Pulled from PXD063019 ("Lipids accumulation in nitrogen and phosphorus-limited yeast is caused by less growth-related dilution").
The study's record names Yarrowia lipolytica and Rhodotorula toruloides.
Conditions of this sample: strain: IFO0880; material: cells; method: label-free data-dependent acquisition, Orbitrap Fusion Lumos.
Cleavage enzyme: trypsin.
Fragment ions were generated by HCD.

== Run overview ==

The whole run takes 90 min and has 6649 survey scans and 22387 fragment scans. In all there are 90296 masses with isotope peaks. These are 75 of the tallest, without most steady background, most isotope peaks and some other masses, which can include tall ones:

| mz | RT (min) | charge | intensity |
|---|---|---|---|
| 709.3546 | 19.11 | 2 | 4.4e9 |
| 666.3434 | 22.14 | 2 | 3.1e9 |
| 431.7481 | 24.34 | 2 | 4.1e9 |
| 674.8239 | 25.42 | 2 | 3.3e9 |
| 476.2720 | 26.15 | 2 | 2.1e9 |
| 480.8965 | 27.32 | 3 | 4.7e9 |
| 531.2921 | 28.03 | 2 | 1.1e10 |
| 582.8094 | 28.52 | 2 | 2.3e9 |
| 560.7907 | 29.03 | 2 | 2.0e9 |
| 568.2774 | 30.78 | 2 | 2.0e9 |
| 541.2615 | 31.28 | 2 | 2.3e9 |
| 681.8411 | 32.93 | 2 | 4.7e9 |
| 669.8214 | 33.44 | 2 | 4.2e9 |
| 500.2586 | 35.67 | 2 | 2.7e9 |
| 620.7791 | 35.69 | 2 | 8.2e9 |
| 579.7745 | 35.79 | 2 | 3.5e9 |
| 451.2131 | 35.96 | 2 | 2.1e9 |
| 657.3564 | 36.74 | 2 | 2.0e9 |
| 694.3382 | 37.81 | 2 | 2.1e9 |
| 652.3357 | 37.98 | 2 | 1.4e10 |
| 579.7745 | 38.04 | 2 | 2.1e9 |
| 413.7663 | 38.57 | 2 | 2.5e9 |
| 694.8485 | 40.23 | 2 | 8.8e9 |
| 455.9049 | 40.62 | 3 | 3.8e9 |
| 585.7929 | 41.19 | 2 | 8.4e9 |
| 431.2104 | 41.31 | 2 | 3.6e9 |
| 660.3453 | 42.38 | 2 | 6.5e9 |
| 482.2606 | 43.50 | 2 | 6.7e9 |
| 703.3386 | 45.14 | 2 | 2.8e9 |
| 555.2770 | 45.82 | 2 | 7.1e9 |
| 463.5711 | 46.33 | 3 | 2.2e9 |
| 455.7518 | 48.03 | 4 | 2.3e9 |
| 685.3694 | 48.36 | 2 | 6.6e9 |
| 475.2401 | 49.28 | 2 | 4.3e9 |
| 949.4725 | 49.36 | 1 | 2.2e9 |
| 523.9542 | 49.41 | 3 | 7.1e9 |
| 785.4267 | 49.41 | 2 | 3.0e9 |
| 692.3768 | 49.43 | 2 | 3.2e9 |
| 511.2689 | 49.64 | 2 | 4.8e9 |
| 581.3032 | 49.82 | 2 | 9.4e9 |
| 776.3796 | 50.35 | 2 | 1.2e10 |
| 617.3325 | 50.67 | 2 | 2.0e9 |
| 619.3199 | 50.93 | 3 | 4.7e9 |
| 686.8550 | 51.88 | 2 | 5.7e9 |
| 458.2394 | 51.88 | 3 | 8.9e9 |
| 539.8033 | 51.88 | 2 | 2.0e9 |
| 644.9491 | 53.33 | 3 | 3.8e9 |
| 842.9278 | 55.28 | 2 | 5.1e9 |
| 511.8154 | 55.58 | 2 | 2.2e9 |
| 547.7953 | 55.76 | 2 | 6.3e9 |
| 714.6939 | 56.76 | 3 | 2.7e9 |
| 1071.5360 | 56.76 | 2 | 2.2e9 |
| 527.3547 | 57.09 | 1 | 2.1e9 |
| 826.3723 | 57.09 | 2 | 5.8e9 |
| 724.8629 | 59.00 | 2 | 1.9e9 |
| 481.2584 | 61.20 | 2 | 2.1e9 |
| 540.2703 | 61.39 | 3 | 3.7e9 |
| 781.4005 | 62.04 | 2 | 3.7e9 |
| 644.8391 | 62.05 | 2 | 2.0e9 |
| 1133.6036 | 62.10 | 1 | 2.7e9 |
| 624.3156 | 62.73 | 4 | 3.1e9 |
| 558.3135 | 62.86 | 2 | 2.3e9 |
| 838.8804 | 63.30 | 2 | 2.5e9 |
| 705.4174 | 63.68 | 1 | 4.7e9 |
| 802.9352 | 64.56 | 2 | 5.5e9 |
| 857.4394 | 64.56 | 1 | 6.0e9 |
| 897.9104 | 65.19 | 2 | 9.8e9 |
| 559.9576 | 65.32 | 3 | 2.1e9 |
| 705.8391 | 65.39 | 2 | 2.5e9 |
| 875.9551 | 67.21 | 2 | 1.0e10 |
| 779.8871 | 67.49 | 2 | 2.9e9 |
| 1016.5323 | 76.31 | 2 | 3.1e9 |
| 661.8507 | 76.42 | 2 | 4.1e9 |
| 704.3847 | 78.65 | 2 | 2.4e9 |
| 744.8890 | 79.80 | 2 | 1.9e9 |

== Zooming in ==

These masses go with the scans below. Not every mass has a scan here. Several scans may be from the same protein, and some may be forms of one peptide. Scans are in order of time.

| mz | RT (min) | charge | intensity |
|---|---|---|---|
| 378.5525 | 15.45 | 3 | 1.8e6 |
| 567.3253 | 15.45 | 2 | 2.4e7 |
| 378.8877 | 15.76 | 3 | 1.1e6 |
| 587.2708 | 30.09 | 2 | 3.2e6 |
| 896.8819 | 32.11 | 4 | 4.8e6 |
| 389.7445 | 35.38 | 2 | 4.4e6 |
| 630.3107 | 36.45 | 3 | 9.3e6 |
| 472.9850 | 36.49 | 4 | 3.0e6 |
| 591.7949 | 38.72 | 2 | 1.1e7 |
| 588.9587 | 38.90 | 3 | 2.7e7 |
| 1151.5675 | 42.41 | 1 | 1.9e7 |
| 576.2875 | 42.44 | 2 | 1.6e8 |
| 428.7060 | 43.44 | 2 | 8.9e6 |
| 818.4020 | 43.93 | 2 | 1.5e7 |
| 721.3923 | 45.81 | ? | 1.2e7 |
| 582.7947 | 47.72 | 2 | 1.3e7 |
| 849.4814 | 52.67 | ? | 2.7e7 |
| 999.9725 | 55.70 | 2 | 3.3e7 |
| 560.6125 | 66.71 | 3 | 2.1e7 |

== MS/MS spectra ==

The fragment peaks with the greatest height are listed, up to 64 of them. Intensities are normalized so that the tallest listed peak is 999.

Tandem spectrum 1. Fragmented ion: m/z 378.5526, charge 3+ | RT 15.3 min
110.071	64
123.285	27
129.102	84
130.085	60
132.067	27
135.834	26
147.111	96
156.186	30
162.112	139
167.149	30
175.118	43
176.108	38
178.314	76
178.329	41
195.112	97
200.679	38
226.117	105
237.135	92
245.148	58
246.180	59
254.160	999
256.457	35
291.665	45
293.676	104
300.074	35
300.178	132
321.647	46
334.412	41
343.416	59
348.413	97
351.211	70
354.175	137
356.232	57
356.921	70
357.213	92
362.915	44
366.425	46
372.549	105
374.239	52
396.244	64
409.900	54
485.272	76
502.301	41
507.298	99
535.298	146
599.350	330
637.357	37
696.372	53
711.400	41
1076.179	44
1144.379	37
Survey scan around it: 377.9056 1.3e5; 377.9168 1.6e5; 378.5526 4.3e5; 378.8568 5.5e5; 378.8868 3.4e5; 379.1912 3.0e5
Identified fragments:
147.111	y1
246.180	y2
374.239	y3
502.301	y4
599.350	y5
300.178	y5^2+
254.160	b2
351.211	b3
176.108	b3^2+
535.298	b5
129.102	y1-H2O
130.085	y1-NH3
357.213	y3-NH3
485.272	y4-NH3
291.665	y5-NH3^2+
237.135	b2-NH3
507.298	a5
372.549	precursor-H2O^3+
195.112	internal-PP
226.117	internal-PQ
354.175	internal-PQQ
First choice: RPPPSPQQVK
Match confidence: firm
From: Aspartate-semialdehyde dehydrogenase (FGENESH: predicted gene_12.232, A0A0K3CSP2)

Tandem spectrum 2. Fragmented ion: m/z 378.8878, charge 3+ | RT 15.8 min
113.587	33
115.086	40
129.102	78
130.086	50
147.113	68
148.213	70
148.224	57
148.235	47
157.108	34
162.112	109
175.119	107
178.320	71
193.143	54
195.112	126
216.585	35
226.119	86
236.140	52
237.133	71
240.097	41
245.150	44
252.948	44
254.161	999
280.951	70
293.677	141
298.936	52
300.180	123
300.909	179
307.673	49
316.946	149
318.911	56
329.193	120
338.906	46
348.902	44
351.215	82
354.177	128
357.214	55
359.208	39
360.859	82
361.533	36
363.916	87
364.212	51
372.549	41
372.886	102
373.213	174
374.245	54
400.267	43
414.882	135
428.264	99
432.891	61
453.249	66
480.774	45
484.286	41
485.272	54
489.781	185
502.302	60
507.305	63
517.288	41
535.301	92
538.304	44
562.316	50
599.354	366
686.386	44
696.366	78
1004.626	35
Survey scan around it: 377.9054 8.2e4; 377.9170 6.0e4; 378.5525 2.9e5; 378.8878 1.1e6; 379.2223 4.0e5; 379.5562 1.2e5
Identified fragments:
147.113	y1
374.245	y3
502.302	y4
599.354	y5
300.180	y5^2+
686.386	y6
254.161	b2
351.215	b3
535.301	b5
129.102	y1-H2O
130.086	y1-NH3
357.214	y3-NH3
484.286	y4-H2O
485.272	y4-NH3
237.133	b2-NH3
517.288	b5-H2O
307.673	b6-H2O^2+
507.305	a5
372.549	precursor-H2O^3+
354.177	internal-PQQ
453.249	internal-PQQV
372.886	precursor-H2O^3+ isotope
First choice: RPPPSPQQVK at M+1
Match confidence: firm
From: Aspartate-semialdehyde dehydrogenase (FGENESH: predicted gene_12.232, A0A0K3CSP2)

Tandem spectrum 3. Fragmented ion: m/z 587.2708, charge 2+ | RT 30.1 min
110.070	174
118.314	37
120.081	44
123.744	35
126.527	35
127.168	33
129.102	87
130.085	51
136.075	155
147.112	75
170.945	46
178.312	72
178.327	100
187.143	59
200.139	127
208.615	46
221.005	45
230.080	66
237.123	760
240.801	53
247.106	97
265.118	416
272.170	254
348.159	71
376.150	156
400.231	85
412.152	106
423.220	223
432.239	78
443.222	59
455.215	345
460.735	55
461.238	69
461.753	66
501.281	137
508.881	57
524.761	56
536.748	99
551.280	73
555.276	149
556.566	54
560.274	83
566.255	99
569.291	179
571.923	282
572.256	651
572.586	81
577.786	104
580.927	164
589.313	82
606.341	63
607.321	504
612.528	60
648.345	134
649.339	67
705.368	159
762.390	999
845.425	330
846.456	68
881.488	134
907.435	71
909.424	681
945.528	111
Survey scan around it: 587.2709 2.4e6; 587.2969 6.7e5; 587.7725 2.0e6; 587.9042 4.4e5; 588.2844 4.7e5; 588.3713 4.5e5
Identified fragments:
272.170	y2
400.231	y3
501.281	y4
648.345	y5
705.368	y6
762.390	y7
909.424	y8
455.215	y8^2+
536.748	y9^2+
265.118	b2
412.152	b3
845.425	y8-CH4SO
423.220	y8-CH4SO^2+
247.106	b2-H2O
237.123	a2
120.081	immonium F
136.075	immonium Y
First choice: TYM(ox)GGFTQPR
Match confidence: firm
From: Proteophosphoglycan ppg4 (FGENESH: predicted gene_2.508, A0A0K3C9B8)

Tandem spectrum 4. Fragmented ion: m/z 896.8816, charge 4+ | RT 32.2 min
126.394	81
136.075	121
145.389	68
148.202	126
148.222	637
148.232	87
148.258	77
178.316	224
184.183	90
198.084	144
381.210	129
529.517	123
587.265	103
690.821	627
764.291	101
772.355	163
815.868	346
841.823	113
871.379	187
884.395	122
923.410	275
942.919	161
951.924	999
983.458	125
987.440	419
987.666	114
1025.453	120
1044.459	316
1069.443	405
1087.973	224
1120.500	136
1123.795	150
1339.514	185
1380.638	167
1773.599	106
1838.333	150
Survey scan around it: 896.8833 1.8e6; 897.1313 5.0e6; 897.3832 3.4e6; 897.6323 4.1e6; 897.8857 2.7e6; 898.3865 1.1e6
Identified fragments:
884.395	y8
983.458	y9
1120.500	y10
1380.638	y12
690.821	y12^2+
772.355	y13^2+
815.868	y14^2+
923.410	y16^2+
951.924	y17^2+
987.440	y18^2+
1044.459	y19^2+
1087.973	y20^2+
1069.443	y31^3+
1123.795	y32^3+
1339.514	b14
841.823	b18^2+
871.379	y15-NH3^2+
942.919	y17-H2O^2+
198.084	b3-H2O
136.075	immonium Y
First choice: GSAYDSAYHSGDGAASNAGSQSYPYHVQGHGNESR
Match confidence: good
From: Proteophosphoglycan ppg4 (FGENESH: predicted gene_9.487, A0A0K3CLH3)

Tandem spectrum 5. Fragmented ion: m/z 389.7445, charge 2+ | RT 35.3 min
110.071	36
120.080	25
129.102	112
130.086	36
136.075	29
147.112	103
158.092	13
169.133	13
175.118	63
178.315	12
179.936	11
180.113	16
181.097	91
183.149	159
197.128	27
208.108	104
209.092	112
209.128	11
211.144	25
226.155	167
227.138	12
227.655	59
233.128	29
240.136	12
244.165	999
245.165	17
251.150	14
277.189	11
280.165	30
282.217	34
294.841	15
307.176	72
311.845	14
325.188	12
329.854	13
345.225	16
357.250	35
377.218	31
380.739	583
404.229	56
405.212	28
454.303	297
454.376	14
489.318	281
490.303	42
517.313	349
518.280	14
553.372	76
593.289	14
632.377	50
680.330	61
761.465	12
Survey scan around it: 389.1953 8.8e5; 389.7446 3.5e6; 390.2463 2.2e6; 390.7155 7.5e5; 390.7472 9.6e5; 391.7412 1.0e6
Identified fragments:
147.112	y1
244.165	y2
357.250	y3
454.303	y4
227.655	y4^2+
553.372	y5
277.189	y5^2+
325.188	b3
632.377	b6
129.102	y1-H2O
130.086	y1-NH3
226.155	y2-H2O
227.138	y2-NH3
208.108	b2-H2O
209.092	b2-NH3
307.176	b3-H2O
404.229	b4-H2O
405.212	b4-NH3
517.313	b5-H2O
380.739	precursor-H2O^2+
169.133	internal-PV-CO
183.149	internal-PI-CO
197.128	internal-PV
211.144	internal-PI
First choice: QPVPIPK
Match confidence: firm
From: Aspartate-semialdehyde dehydrogenase (FGENESH: predicted gene_12.232, A0A0K3CSP2)

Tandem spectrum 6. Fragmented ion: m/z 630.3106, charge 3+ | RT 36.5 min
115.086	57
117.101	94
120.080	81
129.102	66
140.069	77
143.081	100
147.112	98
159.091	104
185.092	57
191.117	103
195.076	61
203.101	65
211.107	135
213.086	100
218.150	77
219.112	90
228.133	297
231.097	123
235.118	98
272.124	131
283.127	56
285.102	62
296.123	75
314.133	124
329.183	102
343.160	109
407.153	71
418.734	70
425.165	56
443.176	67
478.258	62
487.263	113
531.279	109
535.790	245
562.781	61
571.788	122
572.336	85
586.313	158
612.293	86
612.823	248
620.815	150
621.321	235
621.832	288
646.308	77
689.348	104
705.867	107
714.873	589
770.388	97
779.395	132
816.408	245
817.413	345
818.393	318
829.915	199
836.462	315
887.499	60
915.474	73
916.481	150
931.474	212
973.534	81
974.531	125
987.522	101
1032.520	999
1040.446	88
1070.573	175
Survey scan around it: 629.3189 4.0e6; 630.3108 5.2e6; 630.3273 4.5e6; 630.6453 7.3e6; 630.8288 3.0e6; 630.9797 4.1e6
Identified fragments:
147.112	y1
218.150	y2
836.462	y8
418.734	y8^2+
487.263	y9^2+
1070.573	y10
535.790	y10^2+
586.313	y11^2+
621.832	y12^2+
714.873	y13^2+
779.395	y14^2+
829.915	y15^2+
231.097	b2
129.102	y1-H2O
478.258	y9-H2O^2+
612.823	y12-H2O^2+
705.867	y13-H2O^2+
770.388	y14-H2O^2+
213.086	b2-H2O
314.133	b3-H2O
443.176	b4-H2O
203.101	a2
272.124	internal-AEA
159.091	immonium W
First choice: ETTEWATPHPHAEAIAK
Match confidence: firm
From: Proteophosphoglycan ppg4 (FGENESH: predicted gene_2.508, A0A0K3C9B8)

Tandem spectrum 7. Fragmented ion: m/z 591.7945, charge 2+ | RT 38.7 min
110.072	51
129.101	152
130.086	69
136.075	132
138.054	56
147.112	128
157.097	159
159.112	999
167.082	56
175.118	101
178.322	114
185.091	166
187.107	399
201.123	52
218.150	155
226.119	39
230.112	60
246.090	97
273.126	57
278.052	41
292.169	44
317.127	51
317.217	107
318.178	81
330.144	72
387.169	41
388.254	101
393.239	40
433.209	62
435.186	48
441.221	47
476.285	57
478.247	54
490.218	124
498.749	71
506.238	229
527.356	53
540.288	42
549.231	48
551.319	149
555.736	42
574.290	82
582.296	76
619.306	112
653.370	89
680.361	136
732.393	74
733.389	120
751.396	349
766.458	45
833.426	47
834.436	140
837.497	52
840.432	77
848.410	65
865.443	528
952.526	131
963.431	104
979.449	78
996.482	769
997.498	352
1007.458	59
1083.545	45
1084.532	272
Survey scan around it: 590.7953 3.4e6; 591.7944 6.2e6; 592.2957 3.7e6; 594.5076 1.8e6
Identified fragments:
147.112	y1
218.150	y2
317.217	y3
388.254	y4
551.319	y5
680.361	y6
751.396	y7
865.443	y8
996.482	y9
498.749	y9^2+
187.107	b2
129.101	y1-H2O
130.086	y1-NH3
201.123	y2-NH3
733.389	y7-H2O
848.410	y8-NH3
979.449	y9-NH3
159.112	a2
246.090	internal-MN
317.127	internal-MNA
435.186	internal-AEYA
136.075	immonium Y
First choice: SVMNAEYAVAK
Match confidence: firm
From: Aspartate-semialdehyde dehydrogenase (FGENESH: predicted gene_12.232, A0A0K3CSP2)

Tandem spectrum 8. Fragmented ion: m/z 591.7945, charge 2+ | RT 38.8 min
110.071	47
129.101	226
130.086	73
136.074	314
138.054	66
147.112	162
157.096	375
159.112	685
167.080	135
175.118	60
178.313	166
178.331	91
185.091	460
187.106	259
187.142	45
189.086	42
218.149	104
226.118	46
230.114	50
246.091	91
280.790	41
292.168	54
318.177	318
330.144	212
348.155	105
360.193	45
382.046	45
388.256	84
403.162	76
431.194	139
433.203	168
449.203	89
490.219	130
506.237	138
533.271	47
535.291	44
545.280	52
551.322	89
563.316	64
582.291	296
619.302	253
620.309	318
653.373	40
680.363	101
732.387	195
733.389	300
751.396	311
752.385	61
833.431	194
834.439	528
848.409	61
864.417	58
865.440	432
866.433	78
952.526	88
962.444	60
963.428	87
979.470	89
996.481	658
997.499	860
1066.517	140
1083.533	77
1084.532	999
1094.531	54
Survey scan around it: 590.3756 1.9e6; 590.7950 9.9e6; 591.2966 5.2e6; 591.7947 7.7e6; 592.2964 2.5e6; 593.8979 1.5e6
The same precursor as scan 7 and at about the same time. Shared peaks include that scan's y1, y2, y4, y5, y6, y7, y8 and y9.
Identified fragments:
147.112	y1
218.149	y2
388.256	y4
551.322	y5
680.363	y6
751.396	y7
865.440	y8
996.481	y9
187.106	b2
129.101	y1-H2O
130.086	y1-NH3
733.389	y7-H2O
848.409	y8-NH3
979.470	y9-NH3
159.112	a2
136.074	immonium Y
First choice: SVMNAEYAVAK
Match confidence: firm
From: Aspartate-semialdehyde dehydrogenase (FGENESH: predicted gene_12.232, A0A0K3CSP2)

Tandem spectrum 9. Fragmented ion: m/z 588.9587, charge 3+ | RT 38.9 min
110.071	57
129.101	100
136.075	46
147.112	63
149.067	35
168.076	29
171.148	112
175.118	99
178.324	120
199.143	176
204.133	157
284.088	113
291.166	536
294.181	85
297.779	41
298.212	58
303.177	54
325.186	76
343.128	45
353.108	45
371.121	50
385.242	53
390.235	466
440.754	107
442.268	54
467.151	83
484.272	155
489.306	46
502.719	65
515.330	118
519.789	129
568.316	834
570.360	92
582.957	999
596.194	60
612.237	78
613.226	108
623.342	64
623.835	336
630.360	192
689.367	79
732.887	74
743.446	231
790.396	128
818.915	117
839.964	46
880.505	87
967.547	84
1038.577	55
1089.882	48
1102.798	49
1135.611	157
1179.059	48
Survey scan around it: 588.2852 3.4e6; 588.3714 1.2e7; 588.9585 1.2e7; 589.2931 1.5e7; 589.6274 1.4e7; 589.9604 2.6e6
Identified fragments:
175.118	y1
303.177	y2
515.330	y4
630.360	y5
743.446	y6
880.505	y7
440.754	y7^2+
967.547	y8
484.272	y8^2+
1038.577	y9
519.789	y9^2+
1135.611	y10
568.316	y10^2+
689.367	y12^2+
732.887	y13^2+
790.396	y14^2+
818.915	y15^2+
623.342	y11-H2O^2+
623.835	y11-NH3^2+
168.076	b2-H2O
284.088	b3-NH3
371.121	b4-NH3
612.237	b6-H2O
613.226	b6-NH3
502.719	b10-H2O^2+
582.957	precursor-H2O^3+
110.071	immonium H
First choice: QGDSNQPASHLDLVQR
Match confidence: firm
From: HECT-type E3 ubiquitin transferase (FGENESH: predicted gene_14.63, A0A0K3CPM7)

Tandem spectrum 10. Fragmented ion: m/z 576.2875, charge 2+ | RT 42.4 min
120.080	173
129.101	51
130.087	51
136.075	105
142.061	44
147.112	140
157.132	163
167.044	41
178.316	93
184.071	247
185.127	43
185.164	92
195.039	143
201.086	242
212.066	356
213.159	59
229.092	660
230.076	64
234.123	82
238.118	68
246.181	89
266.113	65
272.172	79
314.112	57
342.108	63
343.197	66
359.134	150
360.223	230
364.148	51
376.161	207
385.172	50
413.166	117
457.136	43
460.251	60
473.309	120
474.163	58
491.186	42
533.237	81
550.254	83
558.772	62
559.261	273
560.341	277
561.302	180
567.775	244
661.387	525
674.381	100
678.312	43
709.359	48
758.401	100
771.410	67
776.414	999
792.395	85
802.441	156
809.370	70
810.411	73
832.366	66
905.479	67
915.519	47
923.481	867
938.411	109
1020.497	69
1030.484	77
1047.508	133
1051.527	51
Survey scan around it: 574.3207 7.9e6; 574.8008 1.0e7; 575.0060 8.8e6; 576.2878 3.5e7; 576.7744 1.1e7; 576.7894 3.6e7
Identified fragments:
147.112	y1
246.181	y2
360.223	y3
473.309	y4
560.341	y5
661.387	y6
776.414	y7
923.481	y8
229.092	b2
376.161	b3
491.186	b4
129.101	y1-H2O
130.087	y1-NH3
343.197	y3-NH3
758.401	y7-H2O
905.479	y8-H2O
1020.497	y9-NH3
212.066	b2-NH3
359.134	b3-NH3
474.163	b4-NH3
567.775	precursor-NH3^2+
364.148	internal-FDT
120.080	immonium F
First choice: NNFDTSLNVK
Match confidence: firm
From: DNA replication licensing factor MCM2 (FGENESH: predicted gene_10.145, A0A0K3CL78)

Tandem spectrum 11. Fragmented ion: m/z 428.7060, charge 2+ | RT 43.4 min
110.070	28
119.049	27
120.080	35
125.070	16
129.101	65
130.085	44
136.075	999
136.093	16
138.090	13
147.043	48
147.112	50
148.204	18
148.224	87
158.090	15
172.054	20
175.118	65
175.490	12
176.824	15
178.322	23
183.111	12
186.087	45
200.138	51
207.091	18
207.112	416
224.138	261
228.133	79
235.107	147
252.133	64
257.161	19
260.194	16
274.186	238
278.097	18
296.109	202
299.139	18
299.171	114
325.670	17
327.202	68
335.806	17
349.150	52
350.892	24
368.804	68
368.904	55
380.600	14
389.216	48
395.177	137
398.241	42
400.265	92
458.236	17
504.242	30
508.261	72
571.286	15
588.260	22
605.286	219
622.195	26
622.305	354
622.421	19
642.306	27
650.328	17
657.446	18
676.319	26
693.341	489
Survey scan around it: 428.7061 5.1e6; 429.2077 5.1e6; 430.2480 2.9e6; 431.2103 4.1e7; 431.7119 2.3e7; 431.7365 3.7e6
Identified fragments: nothing assigned
First choice: not identified

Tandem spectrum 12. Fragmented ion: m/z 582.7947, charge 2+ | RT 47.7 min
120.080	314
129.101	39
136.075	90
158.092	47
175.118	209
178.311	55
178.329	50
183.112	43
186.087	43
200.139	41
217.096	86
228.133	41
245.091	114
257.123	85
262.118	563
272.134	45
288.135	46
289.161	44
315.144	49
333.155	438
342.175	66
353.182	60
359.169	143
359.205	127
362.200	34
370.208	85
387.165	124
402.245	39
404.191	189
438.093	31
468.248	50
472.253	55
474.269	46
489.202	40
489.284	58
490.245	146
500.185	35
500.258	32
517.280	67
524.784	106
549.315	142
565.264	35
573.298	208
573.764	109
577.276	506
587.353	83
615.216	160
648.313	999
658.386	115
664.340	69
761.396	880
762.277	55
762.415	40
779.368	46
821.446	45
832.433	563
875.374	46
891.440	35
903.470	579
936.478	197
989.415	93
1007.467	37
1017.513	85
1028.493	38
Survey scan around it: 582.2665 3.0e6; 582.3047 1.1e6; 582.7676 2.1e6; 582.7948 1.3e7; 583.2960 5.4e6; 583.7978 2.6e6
Identified fragments:
175.118	y1
359.205	y3
490.245	y4
577.276	y5
648.313	y6
761.396	y7
832.433	y8
903.470	y9
1017.513	y10
262.118	b2
333.155	b3
404.191	b4
517.280	b5
158.092	y1-NH3
342.175	y3-NH3
245.091	b2-NH3
315.144	b3-H2O
387.165	b4-NH3
489.284	a5
186.087	internal-NA
257.123	internal-NAA
370.208	internal-NAAL
120.080	immonium F
First choice: FNAALASMPSR
Match confidence: firm
From: BY PROTMAP: gi|472581658|gb|EMS19381.1| RAM signaling pathway, SOG2 [Rhodosporidium toruloides NP11] gi|647398379|emb|CDR42238.1| RHTO0S06e11342g1_1 [Rhodosporidium toruloides] (FGENESH: predicted gene_3.635, A0A0K3CBS9)
Probably mixed in: C(nem)RDDFLNR, charge 2, m/z 582.27; its peaks: y2 289.161, y3 402.245, y4 549.315, b4 615.216, y5 664.340, y6 779.368, b6 875.374, b7 989.415

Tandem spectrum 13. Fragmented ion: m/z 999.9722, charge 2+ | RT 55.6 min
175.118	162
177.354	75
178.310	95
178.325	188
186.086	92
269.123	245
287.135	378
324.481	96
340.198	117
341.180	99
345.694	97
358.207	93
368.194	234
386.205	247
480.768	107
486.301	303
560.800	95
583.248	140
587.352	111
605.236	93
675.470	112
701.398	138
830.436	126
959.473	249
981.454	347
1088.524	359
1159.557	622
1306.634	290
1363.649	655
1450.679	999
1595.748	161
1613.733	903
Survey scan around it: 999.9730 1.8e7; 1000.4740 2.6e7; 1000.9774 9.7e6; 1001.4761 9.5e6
Identified fragments:
175.118	y1
486.301	y4
587.352	y5
701.398	y6
830.436	y7
959.473	y8
1088.524	y9
1159.557	y10
1306.634	y11
1363.649	y12
1450.679	y13
1613.733	y14
186.086	b2
287.135	b3
386.205	b4
1595.748	y14-H2O
269.123	b3-H2O
368.194	b4-H2O
358.207	a4
First choice: ANTVYSGFAEEENTPTIR
Match confidence: firm
From: HECT-type E3 ubiquitin transferase (FGENESH: predicted gene_14.63, A0A0K3CPM7)

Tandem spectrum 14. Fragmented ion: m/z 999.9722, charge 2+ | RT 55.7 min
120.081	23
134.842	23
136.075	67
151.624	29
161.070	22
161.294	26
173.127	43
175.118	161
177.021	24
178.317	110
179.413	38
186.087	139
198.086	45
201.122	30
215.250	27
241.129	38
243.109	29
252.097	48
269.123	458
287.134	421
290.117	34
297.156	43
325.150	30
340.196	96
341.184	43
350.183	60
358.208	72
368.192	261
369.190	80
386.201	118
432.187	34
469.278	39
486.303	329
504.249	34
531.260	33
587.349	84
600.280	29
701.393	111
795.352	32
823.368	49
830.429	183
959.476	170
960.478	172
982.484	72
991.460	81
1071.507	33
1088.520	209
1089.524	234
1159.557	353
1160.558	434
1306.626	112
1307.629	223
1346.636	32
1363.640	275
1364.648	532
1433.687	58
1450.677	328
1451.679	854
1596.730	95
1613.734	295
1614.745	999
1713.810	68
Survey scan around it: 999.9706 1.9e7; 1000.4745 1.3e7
The same precursor as scan 13 and at about the same time. Recurring here: scan 13's y7, y8, y9, y10, y11, y12, y13 and y14.
Identified fragments:
175.118	y1
486.303	y4
587.349	y5
701.393	y6
830.429	y7
959.476	y8
1088.520	y9
1159.557	y10
1306.626	y11
1363.640	y12
1450.677	y13
1613.734	y14
186.087	b2
287.134	b3
386.201	b4
469.278	y4-NH3
1071.507	y9-NH3
1346.636	y12-NH3
1596.730	y14-NH3
269.123	b3-H2O
368.192	b4-H2O
531.260	b5-H2O
823.368	b8-NH3
358.208	a4
991.460	precursor-NH3^2+
173.127	internal-TV-CO
201.122	internal-TV
120.081	immonium F
136.075	immonium Y
960.478	y8 isotope
1089.524	y9 isotope
1160.558	y10 isotope
First choice: ANTVYSGFAEEENTPTIR
Match confidence: firm
From: HECT-type E3 ubiquitin transferase (FGENESH: predicted gene_14.63, A0A0K3CPM7)

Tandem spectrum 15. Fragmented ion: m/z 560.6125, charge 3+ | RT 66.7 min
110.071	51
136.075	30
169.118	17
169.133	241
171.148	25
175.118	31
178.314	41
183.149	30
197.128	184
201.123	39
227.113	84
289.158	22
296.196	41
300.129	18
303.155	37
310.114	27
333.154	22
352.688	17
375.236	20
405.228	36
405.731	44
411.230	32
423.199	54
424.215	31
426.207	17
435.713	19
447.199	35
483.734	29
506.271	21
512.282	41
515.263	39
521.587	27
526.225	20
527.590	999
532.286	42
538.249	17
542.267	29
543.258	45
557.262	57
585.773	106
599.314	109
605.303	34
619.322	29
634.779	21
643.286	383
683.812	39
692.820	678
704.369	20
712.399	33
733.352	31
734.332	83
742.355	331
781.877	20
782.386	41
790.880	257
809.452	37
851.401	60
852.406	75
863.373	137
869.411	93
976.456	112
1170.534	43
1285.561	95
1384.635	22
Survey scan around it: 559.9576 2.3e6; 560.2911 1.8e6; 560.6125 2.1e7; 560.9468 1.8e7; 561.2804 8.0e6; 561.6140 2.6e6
Identified fragments:
175.118	y1
375.236	y3
506.271	y4
734.332	y5
863.373	y6
976.456	y7
557.262	y8^2+
1170.534	y9
585.773	y9^2+
1285.561	y10
643.286	y10^2+
1384.635	y11
692.820	y11^2+
742.355	y12^2+
790.880	y13^2+
527.590	y13^3+
197.128	b2
296.196	b3
704.369	b7
352.688	b7^2+
634.779	y10-NH3^2+
683.812	y11-H2O^2+
733.352	y12-H2O^2+
781.877	y13-H2O^2+
169.133	a2
201.123	internal-SI
310.114	internal-DGH
605.303	internal-PVVDGH
110.071	immonium H
First choice: VPVVDGHLEC(nem)MSIR
Match confidence: firm
From: Aspartate-semialdehyde dehydrogenase (FGENESH: predicted gene_12.232, A0A0K3CSP2)
Probably mixed in: DLGHPVYSPLSTAIHA, charge 3, m/z 559.96; its peaks: y2 227.113, b4 423.199, y5 512.282, y6 599.314, b6 619.322, y7 712.399, b7 782.386, y8 809.452, b8 869.411

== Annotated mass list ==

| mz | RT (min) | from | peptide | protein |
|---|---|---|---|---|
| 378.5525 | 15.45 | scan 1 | RPPPSPQQVK | Aspartate-semialdehyde dehydrogenase (A0A0K3CSP2) |
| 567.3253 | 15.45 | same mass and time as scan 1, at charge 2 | RPPPSPQQVK | Aspartate-semialdehyde dehydrogenase (A0A0K3CSP2) |
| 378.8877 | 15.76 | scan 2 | RPPPSPQQVK at M+1 | Aspartate-semialdehyde dehydrogenase (A0A0K3CSP2) |
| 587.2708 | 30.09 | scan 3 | TYM(ox)GGFTQPR | Proteophosphoglycan ppg4 (A0A0K3C9B8) |
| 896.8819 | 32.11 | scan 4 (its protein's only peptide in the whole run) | GSAYDSAYHSGDGAASNAGSQSYPYHVQGHGNESR | Proteophosphoglycan ppg4 (A0A0K3CLH3) (rests on one peptide) |
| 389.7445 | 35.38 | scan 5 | QPVPIPK | Aspartate-semialdehyde dehydrogenase (A0A0K3CSP2) |
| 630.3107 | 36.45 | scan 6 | ETTEWATPHPHAEAIAK | Proteophosphoglycan ppg4 (A0A0K3C9B8) |
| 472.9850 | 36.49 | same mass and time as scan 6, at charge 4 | ETTEWATPHPHAEAIAK | Proteophosphoglycan ppg4 (A0A0K3C9B8) |
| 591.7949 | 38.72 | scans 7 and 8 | SVMNAEYAVAK | Aspartate-semialdehyde dehydrogenase (A0A0K3CSP2) |
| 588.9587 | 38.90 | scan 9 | QGDSNQPASHLDLVQR | HECT-type E3 ubiquitin transferase (A0A0K3CPM7) |
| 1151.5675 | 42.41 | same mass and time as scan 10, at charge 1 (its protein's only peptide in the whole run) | NNFDTSLNVK | DNA replication licensing factor MCM2 (A0A0K3CL78) (rests on one peptide) |
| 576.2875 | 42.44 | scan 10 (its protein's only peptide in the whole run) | NNFDTSLNVK | DNA replication licensing factor MCM2 (A0A0K3CL78) (rests on one peptide) |
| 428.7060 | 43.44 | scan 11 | not assigned | - |
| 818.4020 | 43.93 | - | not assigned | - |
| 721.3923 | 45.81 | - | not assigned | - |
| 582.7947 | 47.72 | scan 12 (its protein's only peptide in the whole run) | FNAALASMPSR | BY PROTMAP: gi|472581658|gb|EMS19381.1| RAM signaling pathway, SOG2 [Rhodosporidium toruloides NP11] gi|647398379|emb|CDR42238.1| RHTO0S06e11342g1_1 [Rhodosporidium toruloides] (A0A0K3CBS9) (rests on one peptide) |
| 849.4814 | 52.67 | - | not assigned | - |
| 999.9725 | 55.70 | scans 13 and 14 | ANTVYSGFAEEENTPTIR | HECT-type E3 ubiquitin transferase (A0A0K3CPM7) |
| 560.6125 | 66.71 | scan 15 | VPVVDGHLEC(nem)MSIR | Aspartate-semialdehyde dehydrogenase (A0A0K3CSP2) |

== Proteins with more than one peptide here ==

- Scans 1, 2, 5, 7, 8 and 15: 4 peptides of Aspartate-semialdehyde dehydrogenase (FGENESH: predicted gene_12.232, A0A0K3CSP2). These scans cover residues 57-63, 248-261, 265-274 and 350-360 of its 363 residues.
- Scans 3 and 6: 2 peptides of Proteophosphoglycan ppg4 (FGENESH: predicted gene_2.508, A0A0K3C9B8). These scans cover residues 124-133 and 482-498 of its 624 residues.
- Scans 9, 13 and 14: 2 peptides of HECT-type E3 ubiquitin transferase (FGENESH: predicted gene_14.63, A0A0K3CPM7). These scans cover residues 21-36 and 1079-1096 of its 1185 residues.